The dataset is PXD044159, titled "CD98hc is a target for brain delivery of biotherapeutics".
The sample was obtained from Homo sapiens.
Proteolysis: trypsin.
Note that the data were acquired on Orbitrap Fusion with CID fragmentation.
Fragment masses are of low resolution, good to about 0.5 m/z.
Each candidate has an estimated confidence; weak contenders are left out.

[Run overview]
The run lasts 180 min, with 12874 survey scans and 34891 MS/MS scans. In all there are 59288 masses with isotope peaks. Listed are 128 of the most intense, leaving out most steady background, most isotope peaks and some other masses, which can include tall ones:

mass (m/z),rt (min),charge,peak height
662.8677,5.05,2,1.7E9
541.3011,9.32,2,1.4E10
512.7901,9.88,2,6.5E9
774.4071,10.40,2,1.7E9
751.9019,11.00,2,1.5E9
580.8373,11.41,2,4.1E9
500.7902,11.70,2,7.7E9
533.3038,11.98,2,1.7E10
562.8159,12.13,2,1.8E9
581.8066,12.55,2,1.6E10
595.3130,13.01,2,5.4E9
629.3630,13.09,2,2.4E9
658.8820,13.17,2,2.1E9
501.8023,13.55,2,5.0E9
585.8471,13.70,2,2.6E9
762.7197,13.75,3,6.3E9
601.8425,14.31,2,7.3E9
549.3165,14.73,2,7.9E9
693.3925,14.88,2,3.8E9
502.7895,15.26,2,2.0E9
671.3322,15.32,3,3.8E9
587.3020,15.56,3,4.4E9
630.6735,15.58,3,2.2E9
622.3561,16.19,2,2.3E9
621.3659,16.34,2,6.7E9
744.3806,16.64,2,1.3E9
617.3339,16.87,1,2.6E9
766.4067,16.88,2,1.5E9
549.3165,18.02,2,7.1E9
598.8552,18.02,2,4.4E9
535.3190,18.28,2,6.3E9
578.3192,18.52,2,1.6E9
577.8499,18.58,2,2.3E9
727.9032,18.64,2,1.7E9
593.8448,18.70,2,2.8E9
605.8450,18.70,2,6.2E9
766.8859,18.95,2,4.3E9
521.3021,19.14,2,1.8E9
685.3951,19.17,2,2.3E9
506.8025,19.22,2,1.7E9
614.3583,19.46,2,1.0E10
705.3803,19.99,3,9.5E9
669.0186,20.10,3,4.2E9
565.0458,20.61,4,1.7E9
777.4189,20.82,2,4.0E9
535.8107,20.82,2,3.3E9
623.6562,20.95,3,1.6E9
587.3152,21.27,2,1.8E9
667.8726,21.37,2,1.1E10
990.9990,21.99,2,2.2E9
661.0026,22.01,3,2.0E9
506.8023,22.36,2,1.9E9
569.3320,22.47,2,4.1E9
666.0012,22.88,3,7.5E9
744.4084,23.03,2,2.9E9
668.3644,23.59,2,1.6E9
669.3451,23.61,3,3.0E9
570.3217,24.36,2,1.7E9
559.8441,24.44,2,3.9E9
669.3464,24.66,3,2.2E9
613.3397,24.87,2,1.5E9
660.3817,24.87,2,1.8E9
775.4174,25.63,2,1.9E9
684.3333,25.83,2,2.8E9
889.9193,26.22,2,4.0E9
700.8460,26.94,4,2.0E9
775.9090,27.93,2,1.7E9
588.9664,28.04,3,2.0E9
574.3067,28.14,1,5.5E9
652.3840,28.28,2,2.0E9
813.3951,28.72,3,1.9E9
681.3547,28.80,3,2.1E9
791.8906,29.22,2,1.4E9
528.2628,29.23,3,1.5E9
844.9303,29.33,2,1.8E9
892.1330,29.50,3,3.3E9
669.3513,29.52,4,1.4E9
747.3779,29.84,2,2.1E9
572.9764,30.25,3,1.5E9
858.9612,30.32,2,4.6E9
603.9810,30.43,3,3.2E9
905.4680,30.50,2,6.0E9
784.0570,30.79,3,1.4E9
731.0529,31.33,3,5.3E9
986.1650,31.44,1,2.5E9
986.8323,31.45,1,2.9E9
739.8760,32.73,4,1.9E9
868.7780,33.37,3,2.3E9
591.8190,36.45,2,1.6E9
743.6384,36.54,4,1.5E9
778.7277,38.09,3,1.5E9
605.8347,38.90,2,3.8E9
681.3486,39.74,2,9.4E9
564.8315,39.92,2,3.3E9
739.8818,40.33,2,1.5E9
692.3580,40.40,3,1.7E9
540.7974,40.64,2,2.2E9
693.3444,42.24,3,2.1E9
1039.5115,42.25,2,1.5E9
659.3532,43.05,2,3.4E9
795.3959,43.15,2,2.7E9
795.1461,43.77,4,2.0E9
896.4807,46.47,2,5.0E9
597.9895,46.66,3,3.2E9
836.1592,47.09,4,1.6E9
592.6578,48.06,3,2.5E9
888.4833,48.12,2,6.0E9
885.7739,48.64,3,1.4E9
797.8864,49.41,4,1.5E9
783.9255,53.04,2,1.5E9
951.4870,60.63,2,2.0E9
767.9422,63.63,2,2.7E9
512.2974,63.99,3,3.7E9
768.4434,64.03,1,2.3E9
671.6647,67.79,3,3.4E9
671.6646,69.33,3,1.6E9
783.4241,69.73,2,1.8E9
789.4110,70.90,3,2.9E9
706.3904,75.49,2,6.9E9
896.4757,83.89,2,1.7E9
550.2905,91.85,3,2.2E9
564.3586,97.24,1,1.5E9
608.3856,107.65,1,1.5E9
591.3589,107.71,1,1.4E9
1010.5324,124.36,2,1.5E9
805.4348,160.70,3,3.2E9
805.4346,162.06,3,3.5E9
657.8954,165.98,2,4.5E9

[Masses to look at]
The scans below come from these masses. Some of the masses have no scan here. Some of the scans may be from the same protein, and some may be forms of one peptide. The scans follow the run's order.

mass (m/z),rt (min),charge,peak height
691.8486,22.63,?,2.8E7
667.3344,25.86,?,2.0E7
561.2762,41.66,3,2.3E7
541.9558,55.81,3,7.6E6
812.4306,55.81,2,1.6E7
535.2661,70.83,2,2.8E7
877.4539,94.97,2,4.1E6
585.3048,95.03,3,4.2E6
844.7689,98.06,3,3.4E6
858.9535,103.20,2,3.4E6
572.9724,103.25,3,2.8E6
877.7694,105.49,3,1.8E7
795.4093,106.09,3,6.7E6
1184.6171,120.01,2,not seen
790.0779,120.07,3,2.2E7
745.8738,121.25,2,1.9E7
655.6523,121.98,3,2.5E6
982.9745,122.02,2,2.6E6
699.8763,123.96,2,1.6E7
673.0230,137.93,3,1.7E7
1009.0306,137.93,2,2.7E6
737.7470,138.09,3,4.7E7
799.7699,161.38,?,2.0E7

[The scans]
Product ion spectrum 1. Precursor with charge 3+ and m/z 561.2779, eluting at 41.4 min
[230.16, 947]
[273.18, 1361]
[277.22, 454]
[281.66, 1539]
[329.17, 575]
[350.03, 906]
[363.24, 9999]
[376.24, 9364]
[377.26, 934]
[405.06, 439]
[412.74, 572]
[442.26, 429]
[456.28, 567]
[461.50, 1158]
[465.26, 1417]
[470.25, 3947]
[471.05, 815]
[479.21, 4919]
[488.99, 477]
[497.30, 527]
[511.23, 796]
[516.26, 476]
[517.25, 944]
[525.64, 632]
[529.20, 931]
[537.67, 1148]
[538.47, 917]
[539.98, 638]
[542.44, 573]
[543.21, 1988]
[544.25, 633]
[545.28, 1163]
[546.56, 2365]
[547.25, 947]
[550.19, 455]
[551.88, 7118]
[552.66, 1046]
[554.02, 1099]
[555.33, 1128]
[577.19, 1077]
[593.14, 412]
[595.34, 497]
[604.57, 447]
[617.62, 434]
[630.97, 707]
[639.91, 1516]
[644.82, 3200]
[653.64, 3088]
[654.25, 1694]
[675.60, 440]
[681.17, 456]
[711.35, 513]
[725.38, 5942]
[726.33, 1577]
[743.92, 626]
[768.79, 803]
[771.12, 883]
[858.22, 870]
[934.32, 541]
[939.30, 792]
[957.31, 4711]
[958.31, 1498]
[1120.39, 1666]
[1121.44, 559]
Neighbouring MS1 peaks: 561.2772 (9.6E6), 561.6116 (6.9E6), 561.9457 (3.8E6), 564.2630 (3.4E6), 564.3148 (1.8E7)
Peak assignments: [(277.22, "b2"), (281.66, "y2++"), (363.24, "y3++"), (376.24, "y1"), (377.26, "y1 M+1"), (412.74, "y4++"), (456.28, "y5++"), (470.25, "b9-H2O++"), (479.21, "b9++"), (545.28, "y2-NH3"), (551.88, "b10-H2O++"), (555.33, "prec-H2O+++"), (644.82, "b11-H2O++"), (653.64, "b11++"), (725.38, "y3"), (726.33, "y3 M+1"), (771.12, "b7"), (858.22, "b8"), (939.30, "b9-H2O"), (957.31, "b9"), (958.31, "b9 M+1"), (1120.39, "b10"), (1121.44, "b10 M+1")]
Peptide candidates: {"FEHGGQDSVYWK[+229.1629]": 0.99}
Source protein: F-box only protein 2 (FBXO2, Q9UK22)

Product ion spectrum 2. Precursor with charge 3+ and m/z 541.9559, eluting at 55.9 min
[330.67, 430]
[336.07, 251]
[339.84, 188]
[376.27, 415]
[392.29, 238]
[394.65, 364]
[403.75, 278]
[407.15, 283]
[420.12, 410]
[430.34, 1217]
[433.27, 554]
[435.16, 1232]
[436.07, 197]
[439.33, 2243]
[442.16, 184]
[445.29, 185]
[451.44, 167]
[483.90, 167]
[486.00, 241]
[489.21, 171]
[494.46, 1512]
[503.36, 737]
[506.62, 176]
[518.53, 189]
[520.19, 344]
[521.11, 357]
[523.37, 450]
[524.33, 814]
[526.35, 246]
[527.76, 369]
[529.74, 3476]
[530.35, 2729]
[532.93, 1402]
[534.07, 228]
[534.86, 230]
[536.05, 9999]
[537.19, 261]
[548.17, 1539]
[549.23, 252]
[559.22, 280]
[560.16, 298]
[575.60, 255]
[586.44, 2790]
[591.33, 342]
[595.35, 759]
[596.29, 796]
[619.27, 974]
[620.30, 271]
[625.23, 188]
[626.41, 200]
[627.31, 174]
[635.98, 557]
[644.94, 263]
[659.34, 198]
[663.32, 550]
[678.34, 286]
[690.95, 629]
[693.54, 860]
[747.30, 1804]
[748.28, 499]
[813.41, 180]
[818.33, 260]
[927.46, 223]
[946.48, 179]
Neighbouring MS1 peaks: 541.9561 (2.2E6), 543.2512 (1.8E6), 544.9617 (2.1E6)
Peak assignments: [(336.07, "b3"), (376.27, "y1"), (430.34, "y7-H2O++"), (433.27, "y2"), (435.16, "b4"), (436.07, "b4 M+1"), (439.33, "y7++"), (494.46, "y8-H2O++"), (503.36, "y8++"), (529.74, "y9-H2O++"), (536.05, "prec-H2O+++"), (548.17, "b5"), (549.23, "b5 M+1"), (586.44, "y10-H2O++"), (591.33, "y4"), (595.35, "y10++"), (596.29, "b12++"), (619.27, "b6"), (620.30, "b6 M+1"), (644.94, "y11++"), (678.34, "y5"), (693.54, "y12-H2O++"), (747.30, "b7"), (748.28, "b7 M+1"), (818.33, "b8"), (946.48, "b9")]
Peptide candidates: {"GYDVIAQAQSGTGK[+229.1629]": 0.99}
Source protein: Eukaryotic initiation factor 4A-I (EIF4A1, P60842) (or a close relative)

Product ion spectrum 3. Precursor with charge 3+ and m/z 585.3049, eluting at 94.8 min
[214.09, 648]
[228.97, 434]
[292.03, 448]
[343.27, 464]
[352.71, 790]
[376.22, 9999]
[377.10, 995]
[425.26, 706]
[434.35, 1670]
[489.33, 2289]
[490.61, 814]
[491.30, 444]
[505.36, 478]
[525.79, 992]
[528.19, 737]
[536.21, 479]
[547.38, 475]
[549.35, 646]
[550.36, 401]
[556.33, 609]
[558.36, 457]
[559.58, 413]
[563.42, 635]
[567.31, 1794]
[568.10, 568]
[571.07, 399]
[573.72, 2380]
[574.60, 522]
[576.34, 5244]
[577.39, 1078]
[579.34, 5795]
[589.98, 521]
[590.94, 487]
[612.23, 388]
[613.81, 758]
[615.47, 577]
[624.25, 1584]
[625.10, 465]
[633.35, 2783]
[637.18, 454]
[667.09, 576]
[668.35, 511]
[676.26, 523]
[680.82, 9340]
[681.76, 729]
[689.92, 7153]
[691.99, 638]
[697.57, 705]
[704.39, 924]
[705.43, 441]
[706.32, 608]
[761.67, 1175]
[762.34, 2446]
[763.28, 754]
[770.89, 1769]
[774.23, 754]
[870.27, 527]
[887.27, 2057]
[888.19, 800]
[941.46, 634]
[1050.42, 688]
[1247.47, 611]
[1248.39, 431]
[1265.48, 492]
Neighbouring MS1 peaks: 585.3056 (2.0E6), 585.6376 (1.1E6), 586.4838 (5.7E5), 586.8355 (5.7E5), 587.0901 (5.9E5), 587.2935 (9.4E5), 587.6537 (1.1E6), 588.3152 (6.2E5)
Peak assignments: [(214.09, "b2"), (352.71, "y4++"), (376.22, "y1"), (377.10, "y1 M+1"), (434.35, "y5++"), (489.33, "y2"), (490.61, "y6++"), (525.79, "b9++"), (528.19, "b5"), (556.33, "y7++"), (558.36, "y3-H2O"), (576.34, "y3"), (577.39, "y3 M+1"), (579.34, "prec-H2O+++"), (613.81, "y8++"), (624.25, "b11-H2O++"), (633.35, "b11++"), (680.82, "b12-H2O++"), (689.92, "b12++"), (704.39, "y4"), (705.43, "y4 M+1"), (706.32, "y10++"), (762.34, "y11-NH3++ or y11-H2O++"), (770.89, "y11++"), (774.23, "b7"), (870.27, "b8-NH3"), (887.27, "b8"), (888.19, "b8 M+1"), (1050.42, "b9"), (1247.47, "b11-H2O"), (1248.39, "b11-H2O M+1"), (1265.48, "b11")]
Peptide candidates: {"NVEGQDMLYQSLK[+229.1629]": 0.99}
Source protein: AP-2 complex subunit beta (AP2B1, P63010) (or a close relative)

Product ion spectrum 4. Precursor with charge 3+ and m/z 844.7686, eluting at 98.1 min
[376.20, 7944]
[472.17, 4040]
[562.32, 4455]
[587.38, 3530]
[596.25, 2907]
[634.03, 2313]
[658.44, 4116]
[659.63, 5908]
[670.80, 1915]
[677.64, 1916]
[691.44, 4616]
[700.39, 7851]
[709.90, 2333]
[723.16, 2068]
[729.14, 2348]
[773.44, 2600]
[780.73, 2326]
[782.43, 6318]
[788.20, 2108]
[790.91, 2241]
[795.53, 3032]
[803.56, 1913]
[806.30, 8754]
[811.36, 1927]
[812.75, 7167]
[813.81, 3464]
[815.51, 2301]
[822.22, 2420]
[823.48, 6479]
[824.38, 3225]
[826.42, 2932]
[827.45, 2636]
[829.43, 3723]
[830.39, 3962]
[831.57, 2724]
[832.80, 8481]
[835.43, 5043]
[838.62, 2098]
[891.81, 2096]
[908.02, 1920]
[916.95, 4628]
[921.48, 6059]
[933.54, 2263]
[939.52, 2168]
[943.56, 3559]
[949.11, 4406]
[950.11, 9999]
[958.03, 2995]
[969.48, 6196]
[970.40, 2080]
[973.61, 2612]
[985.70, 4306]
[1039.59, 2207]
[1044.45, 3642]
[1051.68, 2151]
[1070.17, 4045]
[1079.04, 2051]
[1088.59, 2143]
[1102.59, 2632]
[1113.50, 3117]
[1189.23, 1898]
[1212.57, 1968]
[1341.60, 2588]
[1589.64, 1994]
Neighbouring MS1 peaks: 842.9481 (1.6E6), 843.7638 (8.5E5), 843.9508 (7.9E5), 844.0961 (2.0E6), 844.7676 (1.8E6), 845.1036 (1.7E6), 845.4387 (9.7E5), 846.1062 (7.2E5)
Peak assignments: [(376.20, "y1"), (562.32, "y3"), (587.38, "b3"), (596.25, "y8++"), (691.44, "y4"), (700.39, "b4"), (773.44, "y12-H2O++"), (782.43, "y12++"), (795.53, "b13++"), (806.30, "y5"), (826.42, "a6"), (908.02, "y15-H2O++"), (916.95, "y15++"), (921.48, "b15++"), (943.56, "y6"), (969.48, "b7"), (970.40, "b7 M+1"), (973.61, "y16++"), (985.70, "b16++"), (1044.45, "y7"), (1070.17, "b18-H2O++"), (1079.04, "b18++"), (1102.59, "y18++"), (1113.50, "b9"), (1212.57, "b10"), (1341.60, "b11"), (1589.64, "b13")]
Peptide candidates: {"[+229.1629]-VEELPGDSGVEFTHDESVK[+229.1629]": 0.99}
Source protein: F-box only protein 2 (FBXO2, Q9UK22)

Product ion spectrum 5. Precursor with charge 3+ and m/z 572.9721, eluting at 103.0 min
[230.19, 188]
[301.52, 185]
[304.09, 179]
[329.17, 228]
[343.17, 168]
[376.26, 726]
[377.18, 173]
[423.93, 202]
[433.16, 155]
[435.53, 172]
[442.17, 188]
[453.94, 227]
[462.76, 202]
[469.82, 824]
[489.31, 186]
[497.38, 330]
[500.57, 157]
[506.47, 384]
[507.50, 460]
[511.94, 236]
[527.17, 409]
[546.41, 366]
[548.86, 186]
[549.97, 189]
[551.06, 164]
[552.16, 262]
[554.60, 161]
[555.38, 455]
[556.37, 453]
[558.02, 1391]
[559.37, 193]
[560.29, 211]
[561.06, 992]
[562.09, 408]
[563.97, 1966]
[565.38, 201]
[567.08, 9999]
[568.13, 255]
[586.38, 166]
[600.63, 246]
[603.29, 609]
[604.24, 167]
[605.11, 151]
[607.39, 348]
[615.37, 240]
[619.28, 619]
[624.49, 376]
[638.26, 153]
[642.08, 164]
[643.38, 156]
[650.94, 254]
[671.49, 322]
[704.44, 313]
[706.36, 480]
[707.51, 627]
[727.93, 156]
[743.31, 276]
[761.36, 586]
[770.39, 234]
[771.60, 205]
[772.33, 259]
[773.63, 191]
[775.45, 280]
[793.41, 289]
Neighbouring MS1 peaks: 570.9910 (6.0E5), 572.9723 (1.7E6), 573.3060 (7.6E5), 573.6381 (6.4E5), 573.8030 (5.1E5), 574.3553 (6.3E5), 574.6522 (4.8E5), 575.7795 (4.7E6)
Peak assignments: [(462.76, "y8++"), (469.82, "b6-H2O++"), (546.41, "y4"), (558.02, "b8++"), (567.08, "prec-H2O+++"), (603.29, "y5"), (604.24, "y5 M+1"), (607.39, "b3"), (704.44, "y6"), (706.36, "b4"), (761.36, "y7"), (775.45, "b5-H2O"), (793.41, "b5")]
Peptide candidates: {"[+229.1629]-YTLVSYGTGELER": 0.99}
Source protein: Synaptopodin-2 (SYNPO2, Q9UMS6)

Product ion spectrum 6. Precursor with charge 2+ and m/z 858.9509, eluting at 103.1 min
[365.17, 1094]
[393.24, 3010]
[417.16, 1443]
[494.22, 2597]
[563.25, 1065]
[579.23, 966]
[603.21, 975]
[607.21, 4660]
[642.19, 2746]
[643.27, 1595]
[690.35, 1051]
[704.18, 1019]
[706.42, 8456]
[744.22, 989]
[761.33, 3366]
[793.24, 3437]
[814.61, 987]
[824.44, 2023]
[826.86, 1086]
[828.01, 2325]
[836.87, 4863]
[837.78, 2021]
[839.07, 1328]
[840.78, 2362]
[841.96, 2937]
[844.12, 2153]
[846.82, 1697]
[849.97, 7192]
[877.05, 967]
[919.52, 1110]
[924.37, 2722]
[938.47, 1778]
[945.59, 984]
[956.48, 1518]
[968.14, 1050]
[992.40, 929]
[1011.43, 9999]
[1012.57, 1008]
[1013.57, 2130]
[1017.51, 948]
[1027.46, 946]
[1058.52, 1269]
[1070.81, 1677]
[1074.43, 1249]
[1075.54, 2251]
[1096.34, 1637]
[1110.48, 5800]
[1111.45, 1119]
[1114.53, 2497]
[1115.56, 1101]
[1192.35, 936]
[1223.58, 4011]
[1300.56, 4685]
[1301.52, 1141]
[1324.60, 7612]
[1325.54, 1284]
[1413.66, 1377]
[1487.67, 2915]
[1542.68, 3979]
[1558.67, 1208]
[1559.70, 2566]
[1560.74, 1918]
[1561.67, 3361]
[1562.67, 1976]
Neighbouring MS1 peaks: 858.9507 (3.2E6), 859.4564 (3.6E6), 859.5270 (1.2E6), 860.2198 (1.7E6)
The same neutral mass as scan 5, in a different charge state and at about the same time. The peaks in common include that scan's b3, b4, b5, y5, y6 and y7.
Peak assignments: [(365.17, "a1"), (393.24, "b1"), (417.16, "y3"), (494.22, "b2"), (579.23, "a3"), (603.21, "y5"), (607.21, "b3"), (704.18, "y6"), (706.42, "b4"), (761.33, "y7"), (793.24, "b5"), (849.97, "prec-H2O++"), (924.37, "y8"), (938.47, "b6-H2O"), (956.48, "b6"), (1011.43, "y9"), (1012.57, "y9 M+1"), (1013.57, "b7"), (1110.48, "y10"), (1111.45, "y10 M+1"), (1114.53, "b8"), (1115.56, "b8 M+1"), (1223.58, "y11"), (1300.56, "b10"), (1301.52, "b10 M+1"), (1324.60, "y12"), (1325.54, "y12 M+1"), (1413.66, "b11"), (1542.68, "b12")]
Peptide candidates: {"[+229.1629]-YTLVSYGTGELER": 0.99}
Source protein: Synaptopodin-2 (SYNPO2, Q9UMS6)

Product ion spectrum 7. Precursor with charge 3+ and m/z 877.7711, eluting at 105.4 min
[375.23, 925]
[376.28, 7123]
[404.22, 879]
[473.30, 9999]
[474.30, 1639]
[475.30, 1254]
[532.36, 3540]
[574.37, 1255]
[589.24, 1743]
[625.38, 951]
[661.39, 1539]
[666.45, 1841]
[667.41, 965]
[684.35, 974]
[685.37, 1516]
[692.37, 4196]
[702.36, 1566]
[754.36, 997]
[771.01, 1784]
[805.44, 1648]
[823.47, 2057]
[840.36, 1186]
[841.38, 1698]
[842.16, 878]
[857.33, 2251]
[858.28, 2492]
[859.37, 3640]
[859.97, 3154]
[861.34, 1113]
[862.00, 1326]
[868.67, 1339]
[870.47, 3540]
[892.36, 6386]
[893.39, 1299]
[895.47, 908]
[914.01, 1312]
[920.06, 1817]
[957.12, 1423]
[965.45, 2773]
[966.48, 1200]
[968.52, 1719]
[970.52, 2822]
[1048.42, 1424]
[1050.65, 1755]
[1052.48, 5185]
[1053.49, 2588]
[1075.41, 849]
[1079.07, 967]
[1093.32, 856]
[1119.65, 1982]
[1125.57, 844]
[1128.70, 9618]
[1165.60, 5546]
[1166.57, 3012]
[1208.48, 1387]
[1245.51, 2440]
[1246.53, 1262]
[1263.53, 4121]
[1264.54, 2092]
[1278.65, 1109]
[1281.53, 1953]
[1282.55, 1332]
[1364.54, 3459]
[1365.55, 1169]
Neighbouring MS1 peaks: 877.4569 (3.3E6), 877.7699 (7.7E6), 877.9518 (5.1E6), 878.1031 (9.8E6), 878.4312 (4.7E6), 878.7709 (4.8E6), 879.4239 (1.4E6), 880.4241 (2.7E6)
Peak assignments: [(376.28, "y1"), (532.36, "y3"), (685.37, "y11++"), (692.37, "y4"), (805.44, "y5"), (823.47, "b17-H2O++"), (870.47, "y15++"), (892.36, "b8"), (893.39, "b8 M+1"), (914.01, "b18++"), (920.06, "y16++"), (968.52, "y6"), (970.52, "b19++"), (1050.65, "b20++"), (1079.07, "b21++"), (1119.65, "b22-H2O++"), (1128.70, "b22++")]
Peptide candidates: {"TYNTNAQVPDSAGTATAYLC[+57.0215]GVK[+229.1629]": 0.90}
Source protein: Alkaline phosphatase, tissue-nonspecific isozyme (ALPL, P05186)

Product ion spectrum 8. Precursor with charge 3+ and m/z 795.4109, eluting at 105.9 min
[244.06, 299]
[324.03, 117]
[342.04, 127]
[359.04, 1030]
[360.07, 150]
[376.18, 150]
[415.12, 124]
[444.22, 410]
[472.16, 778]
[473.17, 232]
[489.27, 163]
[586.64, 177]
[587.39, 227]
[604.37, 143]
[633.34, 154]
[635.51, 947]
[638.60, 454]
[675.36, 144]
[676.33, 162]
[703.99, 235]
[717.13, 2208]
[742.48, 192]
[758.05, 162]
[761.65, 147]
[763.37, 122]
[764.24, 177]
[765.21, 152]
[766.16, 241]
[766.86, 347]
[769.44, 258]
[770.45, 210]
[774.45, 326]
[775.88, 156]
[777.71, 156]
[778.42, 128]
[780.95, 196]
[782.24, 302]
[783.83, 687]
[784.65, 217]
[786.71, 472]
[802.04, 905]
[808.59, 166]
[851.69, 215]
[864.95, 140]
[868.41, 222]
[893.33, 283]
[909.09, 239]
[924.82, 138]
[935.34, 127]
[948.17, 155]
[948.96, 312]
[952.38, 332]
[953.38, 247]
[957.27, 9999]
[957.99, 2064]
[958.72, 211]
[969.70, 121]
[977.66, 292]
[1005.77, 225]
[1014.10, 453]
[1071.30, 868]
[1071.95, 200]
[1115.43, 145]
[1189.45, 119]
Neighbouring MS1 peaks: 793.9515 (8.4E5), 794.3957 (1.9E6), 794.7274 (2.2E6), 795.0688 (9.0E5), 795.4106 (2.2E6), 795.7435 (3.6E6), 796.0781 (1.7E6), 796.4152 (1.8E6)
Peak assignments: [(244.06, "b2"), (359.04, "b3"), (360.07, "b3 M+1"), (472.16, "b4"), (473.17, "b4 M+1"), (635.51, "y9++"), (717.13, "y10++"), (766.86, "y11++"), (782.24, "b7"), (802.04, "y12++"), (851.69, "y13++"), (952.38, "b9"), (953.38, "b9 M+1"), (957.27, "y15++"), (1071.30, "y17++"), (1115.43, "b10")]
Peptide candidates: {"NEDIPNVAVYPHNGM[+15.9949]IDLK[+229.1629]": 0.95}
Source protein: Sodium/potassium-transporting ATPase subunit beta-3 (ATP1B3, P54709)

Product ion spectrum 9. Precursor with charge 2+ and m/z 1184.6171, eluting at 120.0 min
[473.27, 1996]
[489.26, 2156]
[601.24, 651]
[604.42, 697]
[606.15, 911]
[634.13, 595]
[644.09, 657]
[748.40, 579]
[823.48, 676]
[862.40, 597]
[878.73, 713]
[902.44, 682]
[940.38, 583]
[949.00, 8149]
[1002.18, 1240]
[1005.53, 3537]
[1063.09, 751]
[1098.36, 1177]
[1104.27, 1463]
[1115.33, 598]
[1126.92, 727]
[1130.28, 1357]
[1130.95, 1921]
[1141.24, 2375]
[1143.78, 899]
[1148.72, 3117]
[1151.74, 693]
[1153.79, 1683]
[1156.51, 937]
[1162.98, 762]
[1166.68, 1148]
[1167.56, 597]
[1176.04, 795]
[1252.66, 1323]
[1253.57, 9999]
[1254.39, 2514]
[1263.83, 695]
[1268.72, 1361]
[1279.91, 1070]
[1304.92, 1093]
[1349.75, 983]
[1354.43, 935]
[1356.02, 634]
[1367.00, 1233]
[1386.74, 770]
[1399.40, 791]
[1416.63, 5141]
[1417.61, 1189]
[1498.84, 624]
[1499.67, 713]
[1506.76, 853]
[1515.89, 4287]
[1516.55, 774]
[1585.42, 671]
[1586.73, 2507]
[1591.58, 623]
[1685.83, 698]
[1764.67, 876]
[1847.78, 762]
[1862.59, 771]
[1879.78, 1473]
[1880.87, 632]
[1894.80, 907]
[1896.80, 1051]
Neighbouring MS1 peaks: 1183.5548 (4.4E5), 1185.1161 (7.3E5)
Relative to scan 8, this peptide measures about 15.99 Da lighter. The peaks in common include scan 8's b10. Moved by the same mass, divided by the ion's charge: scan 8's y15++ to 949.00, y17++ to 1063.09.
Peak assignments: [(489.26, "y2"), (604.42, "y3"), (949.00, "y15++"), (1005.53, "y16++"), (1063.09, "y17++"), (1098.36, "b10-NH3"), (1115.33, "b10"), (1156.51, "y8"), (1253.57, "y9"), (1254.39, "y9 M+1"), (1416.63, "y10"), (1417.61, "y10 M+1"), (1498.84, "y11-NH3"), (1499.67, "y11-NH3 M+1"), (1515.89, "y11"), (1586.73, "y12"), (1685.83, "y13"), (1764.67, "b16"), (1879.78, "b17"), (1880.87, "b17 M+1"), (1896.80, "y15")]
Peptide candidates: {"NEDIPNVAVYPHNGMIDLK[+229.1629]": 0.99}
Source protein: Sodium/potassium-transporting ATPase subunit beta-3 (ATP1B3, P54709)

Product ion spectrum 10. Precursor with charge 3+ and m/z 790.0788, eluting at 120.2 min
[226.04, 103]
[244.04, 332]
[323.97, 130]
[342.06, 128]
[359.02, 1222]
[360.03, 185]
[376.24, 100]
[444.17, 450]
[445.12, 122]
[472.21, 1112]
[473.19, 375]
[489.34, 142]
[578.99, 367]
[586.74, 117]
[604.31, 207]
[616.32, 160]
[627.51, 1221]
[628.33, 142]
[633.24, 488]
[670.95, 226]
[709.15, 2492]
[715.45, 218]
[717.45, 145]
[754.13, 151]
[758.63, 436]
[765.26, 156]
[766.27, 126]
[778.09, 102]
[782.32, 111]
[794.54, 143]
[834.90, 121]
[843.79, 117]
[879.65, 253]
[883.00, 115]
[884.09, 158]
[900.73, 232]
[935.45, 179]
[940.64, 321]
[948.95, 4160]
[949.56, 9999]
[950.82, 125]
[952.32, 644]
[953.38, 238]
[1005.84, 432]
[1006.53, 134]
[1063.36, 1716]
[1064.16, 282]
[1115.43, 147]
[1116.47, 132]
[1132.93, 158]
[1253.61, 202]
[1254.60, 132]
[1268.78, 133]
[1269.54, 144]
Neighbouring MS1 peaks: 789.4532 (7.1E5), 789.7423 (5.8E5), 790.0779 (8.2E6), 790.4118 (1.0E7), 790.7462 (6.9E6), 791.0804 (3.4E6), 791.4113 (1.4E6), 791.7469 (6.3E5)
Same neutral mass as scan 9, in a different charge state and at about the same time. The peaks in common include that scan's b10, y3, y9, y15++ and y17++.
Peak assignments: [(244.04, "b2"), (359.02, "b3"), (360.03, "b3 M+1"), (472.21, "b4"), (473.19, "b4 M+1"), (578.99, "y8++"), (604.31, "y3"), (627.51, "y9++"), (633.24, "y15+++"), (670.95, "y16+++"), (709.15, "y10++ or y17+++"), (758.63, "y11++"), (900.73, "y14++"), (948.95, "y15++"), (952.32, "b9"), (953.38, "b9 M+1"), (1063.36, "y17++"), (1115.43, "b10"), (1116.47, "b10 M+1"), (1253.61, "y9"), (1254.60, "y9 M+1")]
Peptide candidates: {"NEDIPNVAVYPHNGMIDLK[+229.1629]": 0.99}
Source protein: Sodium/potassium-transporting ATPase subunit beta-3 (ATP1B3, P54709)

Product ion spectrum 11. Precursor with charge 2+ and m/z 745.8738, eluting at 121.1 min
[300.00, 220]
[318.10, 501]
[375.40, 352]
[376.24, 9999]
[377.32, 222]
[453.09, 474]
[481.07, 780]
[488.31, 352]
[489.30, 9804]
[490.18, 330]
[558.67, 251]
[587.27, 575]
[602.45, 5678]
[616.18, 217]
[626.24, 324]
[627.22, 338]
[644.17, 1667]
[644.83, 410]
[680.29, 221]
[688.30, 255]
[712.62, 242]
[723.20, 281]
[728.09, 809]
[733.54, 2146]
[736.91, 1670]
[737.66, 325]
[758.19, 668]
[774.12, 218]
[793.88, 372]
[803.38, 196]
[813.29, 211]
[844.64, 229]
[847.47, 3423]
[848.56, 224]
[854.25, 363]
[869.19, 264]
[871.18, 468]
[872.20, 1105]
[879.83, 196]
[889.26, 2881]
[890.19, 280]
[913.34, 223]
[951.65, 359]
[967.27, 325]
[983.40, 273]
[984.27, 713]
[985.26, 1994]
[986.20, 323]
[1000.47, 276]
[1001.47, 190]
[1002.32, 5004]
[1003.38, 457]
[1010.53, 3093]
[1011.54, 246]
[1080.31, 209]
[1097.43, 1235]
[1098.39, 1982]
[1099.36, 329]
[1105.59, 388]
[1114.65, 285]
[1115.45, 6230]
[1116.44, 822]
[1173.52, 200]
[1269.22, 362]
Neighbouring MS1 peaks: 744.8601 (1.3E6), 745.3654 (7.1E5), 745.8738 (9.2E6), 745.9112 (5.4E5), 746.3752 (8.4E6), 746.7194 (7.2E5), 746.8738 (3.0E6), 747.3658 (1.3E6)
Peak assignments: [(300.00, "b3-H2O"), (318.10, "b3"), (376.24, "y1"), (377.32, "y1 M+1"), (453.09, "a4"), (481.07, "b4"), (489.30, "y2"), (490.18, "y2 M+1"), (587.27, "y7++"), (602.45, "y3"), (616.18, "a5"), (626.24, "b5-H2O"), (644.17, "b5"), (644.83, "y8++"), (688.30, "y9++"), (733.54, "y4"), (736.91, "prec-H2O++"), (758.19, "b6"), (847.47, "y5"), (848.56, "y5 M+1"), (871.18, "b7-H2O"), (872.20, "b7-NH3"), (889.26, "b7"), (890.19, "b7 M+1"), (984.27, "b8-H2O"), (985.26, "b8-NH3"), (986.20, "b8-NH3 M+1"), (1002.32, "b8"), (1003.38, "b8 M+1"), (1010.53, "y6"), (1011.54, "y6 M+1"), (1097.43, "b9-H2O"), (1098.39, "b9-NH3"), (1099.36, "b9-NH3 M+1"), (1115.45, "b9"), (1116.44, "b9 M+1"), (1173.52, "y7")]
Peptide candidates: {"DSDYYNMLLK[+229.1629]": 0.99}
Source protein: AP-2 complex subunit beta (AP2B1, P63010)

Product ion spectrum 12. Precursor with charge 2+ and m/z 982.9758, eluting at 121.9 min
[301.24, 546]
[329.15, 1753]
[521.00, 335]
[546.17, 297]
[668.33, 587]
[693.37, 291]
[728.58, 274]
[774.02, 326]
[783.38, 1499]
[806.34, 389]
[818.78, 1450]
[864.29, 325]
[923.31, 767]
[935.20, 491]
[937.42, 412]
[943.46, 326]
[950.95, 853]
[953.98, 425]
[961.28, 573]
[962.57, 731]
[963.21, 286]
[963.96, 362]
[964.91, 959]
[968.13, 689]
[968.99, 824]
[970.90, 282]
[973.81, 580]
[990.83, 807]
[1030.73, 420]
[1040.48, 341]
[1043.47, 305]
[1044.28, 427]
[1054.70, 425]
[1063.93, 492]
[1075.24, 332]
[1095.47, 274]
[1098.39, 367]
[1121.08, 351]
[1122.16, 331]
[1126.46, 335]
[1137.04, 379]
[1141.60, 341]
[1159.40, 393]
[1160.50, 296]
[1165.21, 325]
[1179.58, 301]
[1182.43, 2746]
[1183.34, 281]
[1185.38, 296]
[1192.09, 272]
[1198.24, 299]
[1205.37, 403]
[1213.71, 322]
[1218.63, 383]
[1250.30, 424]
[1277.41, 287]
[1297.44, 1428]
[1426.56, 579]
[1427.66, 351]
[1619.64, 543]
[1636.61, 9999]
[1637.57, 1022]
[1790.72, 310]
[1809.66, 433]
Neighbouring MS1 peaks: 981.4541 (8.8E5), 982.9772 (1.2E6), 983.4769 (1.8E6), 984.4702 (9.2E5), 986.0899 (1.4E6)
Peak assignments: [(301.24, "a1"), (329.15, "b1"), (668.33, "b4"), (693.37, "y5"), (783.38, "b5"), (806.34, "y6"), (818.78, "y13++"), (943.46, "b6"), (1141.60, "b8-H2O"), (1159.40, "b8"), (1160.50, "b8 M+1"), (1182.43, "y9"), (1183.34, "y9 M+1"), (1297.44, "y10"), (1426.56, "y11"), (1427.66, "y11 M+1"), (1619.64, "y13-NH3"), (1636.61, "y13"), (1637.57, "y13 M+1"), (1790.72, "b13")]
Peptide candidates: {"[+229.1629]-VPLEDC[+57.0215]SEINC[+57.0215]MIR": 0.99}
Source protein: DENN domain-containing protein 3 (DENND3, A2RUS2)

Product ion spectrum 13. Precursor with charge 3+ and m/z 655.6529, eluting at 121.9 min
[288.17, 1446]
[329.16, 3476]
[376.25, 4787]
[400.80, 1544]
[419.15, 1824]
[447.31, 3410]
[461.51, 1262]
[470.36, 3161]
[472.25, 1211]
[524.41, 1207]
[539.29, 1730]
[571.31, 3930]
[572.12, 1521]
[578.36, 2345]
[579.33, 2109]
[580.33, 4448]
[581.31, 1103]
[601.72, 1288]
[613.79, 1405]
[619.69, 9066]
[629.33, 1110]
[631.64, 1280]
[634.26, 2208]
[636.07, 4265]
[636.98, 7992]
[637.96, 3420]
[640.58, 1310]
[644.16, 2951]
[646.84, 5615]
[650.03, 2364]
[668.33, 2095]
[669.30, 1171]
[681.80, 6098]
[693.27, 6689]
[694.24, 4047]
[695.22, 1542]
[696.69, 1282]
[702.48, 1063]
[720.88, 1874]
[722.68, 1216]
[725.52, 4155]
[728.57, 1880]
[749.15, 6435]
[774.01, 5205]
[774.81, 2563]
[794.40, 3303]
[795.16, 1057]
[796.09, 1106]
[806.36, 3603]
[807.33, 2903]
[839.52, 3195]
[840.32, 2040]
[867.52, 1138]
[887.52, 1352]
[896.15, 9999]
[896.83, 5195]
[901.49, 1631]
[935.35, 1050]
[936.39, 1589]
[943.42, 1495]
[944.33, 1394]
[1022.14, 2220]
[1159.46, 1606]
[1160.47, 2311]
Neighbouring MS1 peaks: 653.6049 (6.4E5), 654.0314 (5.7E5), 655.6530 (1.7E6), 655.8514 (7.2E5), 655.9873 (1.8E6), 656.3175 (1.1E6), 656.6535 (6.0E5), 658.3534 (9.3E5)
Same neutral mass as scan 12, in a different charge state and at about the same time. The peaks in common include that scan's b1, b4, b6, b8, y5 and y6.
Peak assignments: [(288.17, "y2"), (329.16, "b1"), (419.15, "y3"), (539.29, "b3"), (571.31, "b8-H2O++"), (580.33, "b8++"), (636.98, "b9++"), (668.33, "b4"), (669.30, "b4 M+1"), (693.27, "y5"), (774.01, "b11++"), (806.36, "y6"), (839.52, "b12++"), (896.15, "b13++"), (935.35, "y7"), (943.42, "b6"), (1159.46, "b8")]
Peptide candidates: {"[+229.1629]-VPLEDC[+57.0215]SEINC[+57.0215]MIR": 0.90}
Source protein: DENN domain-containing protein 3 (DENND3, A2RUS2)

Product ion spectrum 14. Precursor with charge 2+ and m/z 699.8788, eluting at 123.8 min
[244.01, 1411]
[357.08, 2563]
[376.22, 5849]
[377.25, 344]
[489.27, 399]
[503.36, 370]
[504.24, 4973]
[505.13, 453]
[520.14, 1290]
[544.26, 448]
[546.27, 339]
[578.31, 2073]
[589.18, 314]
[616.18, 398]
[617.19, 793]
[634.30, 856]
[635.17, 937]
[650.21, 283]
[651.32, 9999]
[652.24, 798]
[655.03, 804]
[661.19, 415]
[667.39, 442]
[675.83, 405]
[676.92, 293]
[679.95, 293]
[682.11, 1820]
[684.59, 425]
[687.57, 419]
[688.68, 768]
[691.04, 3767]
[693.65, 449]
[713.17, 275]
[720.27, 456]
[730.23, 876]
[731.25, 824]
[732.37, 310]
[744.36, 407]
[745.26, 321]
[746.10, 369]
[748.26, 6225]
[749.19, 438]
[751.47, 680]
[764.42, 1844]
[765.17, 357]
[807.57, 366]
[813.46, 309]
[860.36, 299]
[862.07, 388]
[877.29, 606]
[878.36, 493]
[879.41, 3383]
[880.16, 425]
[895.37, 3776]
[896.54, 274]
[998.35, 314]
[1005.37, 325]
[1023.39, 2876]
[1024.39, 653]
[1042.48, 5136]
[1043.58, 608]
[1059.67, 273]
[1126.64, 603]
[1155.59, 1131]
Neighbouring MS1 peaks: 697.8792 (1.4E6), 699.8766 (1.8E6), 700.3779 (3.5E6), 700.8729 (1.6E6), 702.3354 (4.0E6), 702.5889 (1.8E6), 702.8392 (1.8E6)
Peak assignments: [(244.01, "b2"), (357.08, "b3"), (376.22, "y1"), (377.25, "y1 M+1"), (504.24, "y2"), (505.13, "y2 M+1"), (520.14, "b4"), (578.31, "y7++"), (617.19, "b5-H2O"), (634.30, "y3-NH3"), (635.17, "b5"), (651.32, "y3"), (652.24, "y3 M+1"), (691.04, "prec-H2O++"), (720.27, "a6"), (730.23, "b6-H2O"), (748.26, "b6"), (749.19, "b6 M+1"), (764.42, "y4"), (877.29, "b7-H2O"), (879.41, "y5"), (895.37, "b7"), (896.54, "b7 M+1"), (1005.37, "b8-H2O"), (1023.39, "b8"), (1042.48, "y6"), (1043.58, "y6 M+1"), (1155.59, "y7")]
Peptide candidates: {"DQIYDIFQK[+229.1629]": 0.99}
Source protein: Eukaryotic initiation factor 4A-I (EIF4A1, P60842)

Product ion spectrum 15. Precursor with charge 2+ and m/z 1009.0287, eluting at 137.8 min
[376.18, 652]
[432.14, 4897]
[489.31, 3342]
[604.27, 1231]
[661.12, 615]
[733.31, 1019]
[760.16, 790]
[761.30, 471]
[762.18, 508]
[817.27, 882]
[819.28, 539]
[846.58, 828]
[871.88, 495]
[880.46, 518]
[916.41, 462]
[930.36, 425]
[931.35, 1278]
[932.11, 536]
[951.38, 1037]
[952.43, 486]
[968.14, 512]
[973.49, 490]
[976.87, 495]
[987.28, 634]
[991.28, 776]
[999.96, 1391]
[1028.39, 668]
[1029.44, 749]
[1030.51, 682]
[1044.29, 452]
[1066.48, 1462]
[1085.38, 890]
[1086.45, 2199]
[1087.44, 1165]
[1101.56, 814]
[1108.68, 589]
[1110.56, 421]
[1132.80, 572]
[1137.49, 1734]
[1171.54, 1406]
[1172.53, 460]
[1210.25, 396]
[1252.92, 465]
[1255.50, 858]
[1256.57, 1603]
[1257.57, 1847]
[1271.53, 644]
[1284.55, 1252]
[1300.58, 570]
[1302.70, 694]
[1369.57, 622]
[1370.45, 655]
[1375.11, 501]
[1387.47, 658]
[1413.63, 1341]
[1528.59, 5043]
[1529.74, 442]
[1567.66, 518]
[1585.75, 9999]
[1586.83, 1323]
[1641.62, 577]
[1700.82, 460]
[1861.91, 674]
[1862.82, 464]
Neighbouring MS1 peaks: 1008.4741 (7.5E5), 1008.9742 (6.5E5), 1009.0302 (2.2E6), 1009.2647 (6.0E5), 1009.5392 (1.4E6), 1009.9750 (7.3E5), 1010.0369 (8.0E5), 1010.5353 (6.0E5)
Peak assignments: [(376.18, "y1"), (432.14, "b2"), (489.31, "y2"), (604.27, "y3"), (733.31, "y4"), (846.58, "y5"), (880.46, "b6"), (951.38, "b7"), (952.43, "b7 M+1"), (999.96, "prec-H2O++"), (1066.48, "y7"), (1137.49, "y8"), (1171.54, "b9"), (1172.53, "b9 M+1"), (1256.57, "a10"), (1284.55, "b10"), (1300.58, "y9"), (1369.57, "y10-H2O"), (1413.63, "b11"), (1528.59, "b12"), (1529.74, "b12 M+1"), (1567.66, "y12-H2O"), (1585.75, "y12"), (1586.83, "y12 M+1"), (1641.62, "b13"), (1700.82, "y13")]
Peptide candidates: {"[+229.1629]-SDPTSYAGYIEDLK[+229.1629]": 0.99}
Source protein: Sodium/potassium-transporting ATPase subunit beta-3 (ATP1B3, P54709)

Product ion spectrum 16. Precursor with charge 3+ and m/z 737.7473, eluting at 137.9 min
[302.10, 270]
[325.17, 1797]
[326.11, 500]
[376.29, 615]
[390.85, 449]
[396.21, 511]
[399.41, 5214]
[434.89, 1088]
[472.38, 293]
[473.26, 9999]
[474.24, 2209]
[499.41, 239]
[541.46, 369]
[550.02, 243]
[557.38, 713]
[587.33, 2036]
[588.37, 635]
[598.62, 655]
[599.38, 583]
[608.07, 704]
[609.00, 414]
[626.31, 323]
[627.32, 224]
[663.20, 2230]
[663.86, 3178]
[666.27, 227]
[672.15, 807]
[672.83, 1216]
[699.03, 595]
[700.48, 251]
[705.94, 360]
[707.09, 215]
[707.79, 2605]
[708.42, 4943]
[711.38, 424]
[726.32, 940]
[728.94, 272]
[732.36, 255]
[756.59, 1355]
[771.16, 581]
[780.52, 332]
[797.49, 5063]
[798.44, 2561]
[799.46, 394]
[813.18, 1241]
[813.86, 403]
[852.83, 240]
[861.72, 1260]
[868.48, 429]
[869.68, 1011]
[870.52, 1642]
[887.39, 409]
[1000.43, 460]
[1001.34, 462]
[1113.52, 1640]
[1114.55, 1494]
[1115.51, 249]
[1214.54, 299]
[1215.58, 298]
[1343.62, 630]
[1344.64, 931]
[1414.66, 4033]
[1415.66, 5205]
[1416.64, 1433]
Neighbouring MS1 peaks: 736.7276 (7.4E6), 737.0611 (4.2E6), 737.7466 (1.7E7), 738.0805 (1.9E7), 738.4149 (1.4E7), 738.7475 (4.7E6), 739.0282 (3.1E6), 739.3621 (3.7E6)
Peak assignments: -
Peptide candidates: not identified

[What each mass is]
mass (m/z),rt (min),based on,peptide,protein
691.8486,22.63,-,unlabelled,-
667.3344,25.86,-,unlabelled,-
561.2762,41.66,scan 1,FEHGGQDSVYWK[+229.1629],FBXO2
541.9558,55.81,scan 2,GYDVIAQAQSGTGK[+229.1629],EIF4A1 (or a close relative)
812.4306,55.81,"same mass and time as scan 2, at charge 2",GYDVIAQAQSGTGK[+229.1629],EIF4A1 (or a close relative)
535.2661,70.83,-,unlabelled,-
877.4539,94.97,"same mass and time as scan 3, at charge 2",NVEGQDMLYQSLK[+229.1629],AP2B1 (or a close relative)
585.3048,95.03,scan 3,NVEGQDMLYQSLK[+229.1629],AP2B1 (or a close relative)
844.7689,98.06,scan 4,[+229.1629]-VEELPGDSGVEFTHDESVK[+229.1629],FBXO2
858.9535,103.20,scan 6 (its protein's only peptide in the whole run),[+229.1629]-YTLVSYGTGELER,SYNPO2 (rests on one peptide)
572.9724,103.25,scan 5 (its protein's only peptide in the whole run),[+229.1629]-YTLVSYGTGELER,SYNPO2 (rests on one peptide)
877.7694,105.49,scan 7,TYNTNAQVPDSAGTATAYLC[+57.0215]GVK[+229.1629],ALPL
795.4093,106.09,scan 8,NEDIPNVAVYPHNGM[+15.9949]IDLK[+229.1629],ATP1B3
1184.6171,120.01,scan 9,NEDIPNVAVYPHNGMIDLK[+229.1629],ATP1B3
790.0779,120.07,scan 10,NEDIPNVAVYPHNGMIDLK[+229.1629],ATP1B3
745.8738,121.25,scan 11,DSDYYNMLLK[+229.1629],AP2B1
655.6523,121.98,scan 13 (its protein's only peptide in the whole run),[+229.1629]-VPLEDC[+57.0215]SEINC[+57.0215]MIR,DENND3 (rests on one peptide)
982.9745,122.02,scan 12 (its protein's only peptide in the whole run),[+229.1629]-VPLEDC[+57.0215]SEINC[+57.0215]MIR,DENND3 (rests on one peptide)
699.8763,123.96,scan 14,DQIYDIFQK[+229.1629],EIF4A1
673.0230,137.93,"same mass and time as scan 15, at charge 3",[+229.1629]-SDPTSYAGYIEDLK[+229.1629],ATP1B3
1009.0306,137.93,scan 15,[+229.1629]-SDPTSYAGYIEDLK[+229.1629],ATP1B3
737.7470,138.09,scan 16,unlabelled,-
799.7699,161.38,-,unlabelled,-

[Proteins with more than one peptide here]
- Scans 1 and 4: 2 peptides of F-box only protein 2 (FBXO2, Q9UK22). These scans cover residues 148-166 and 269-280 of its 296 residues.
- Scans 2 and 14: 2 peptides of Eukaryotic initiation factor 4A-I (EIF4A1, P60842). These scans cover residues 69-82 and 194-202 of its 406 residues. 1 of the peptides could also come from a close relative.
- Scans 3 and 11: 2 peptides of AP-2 complex subunit beta (AP2B1, P63010). These scans cover residues 273-282 and 880-892 of its 937 residues. 1 of the peptides could also come from a close relative.
- Scans 8, 9, 10 and 15: 2 peptides of Sodium/potassium-transporting ATPase subunit beta-3 (ATP1B3, P54709). These scans cover residues 98-111 and 195-213 of its 279 residues.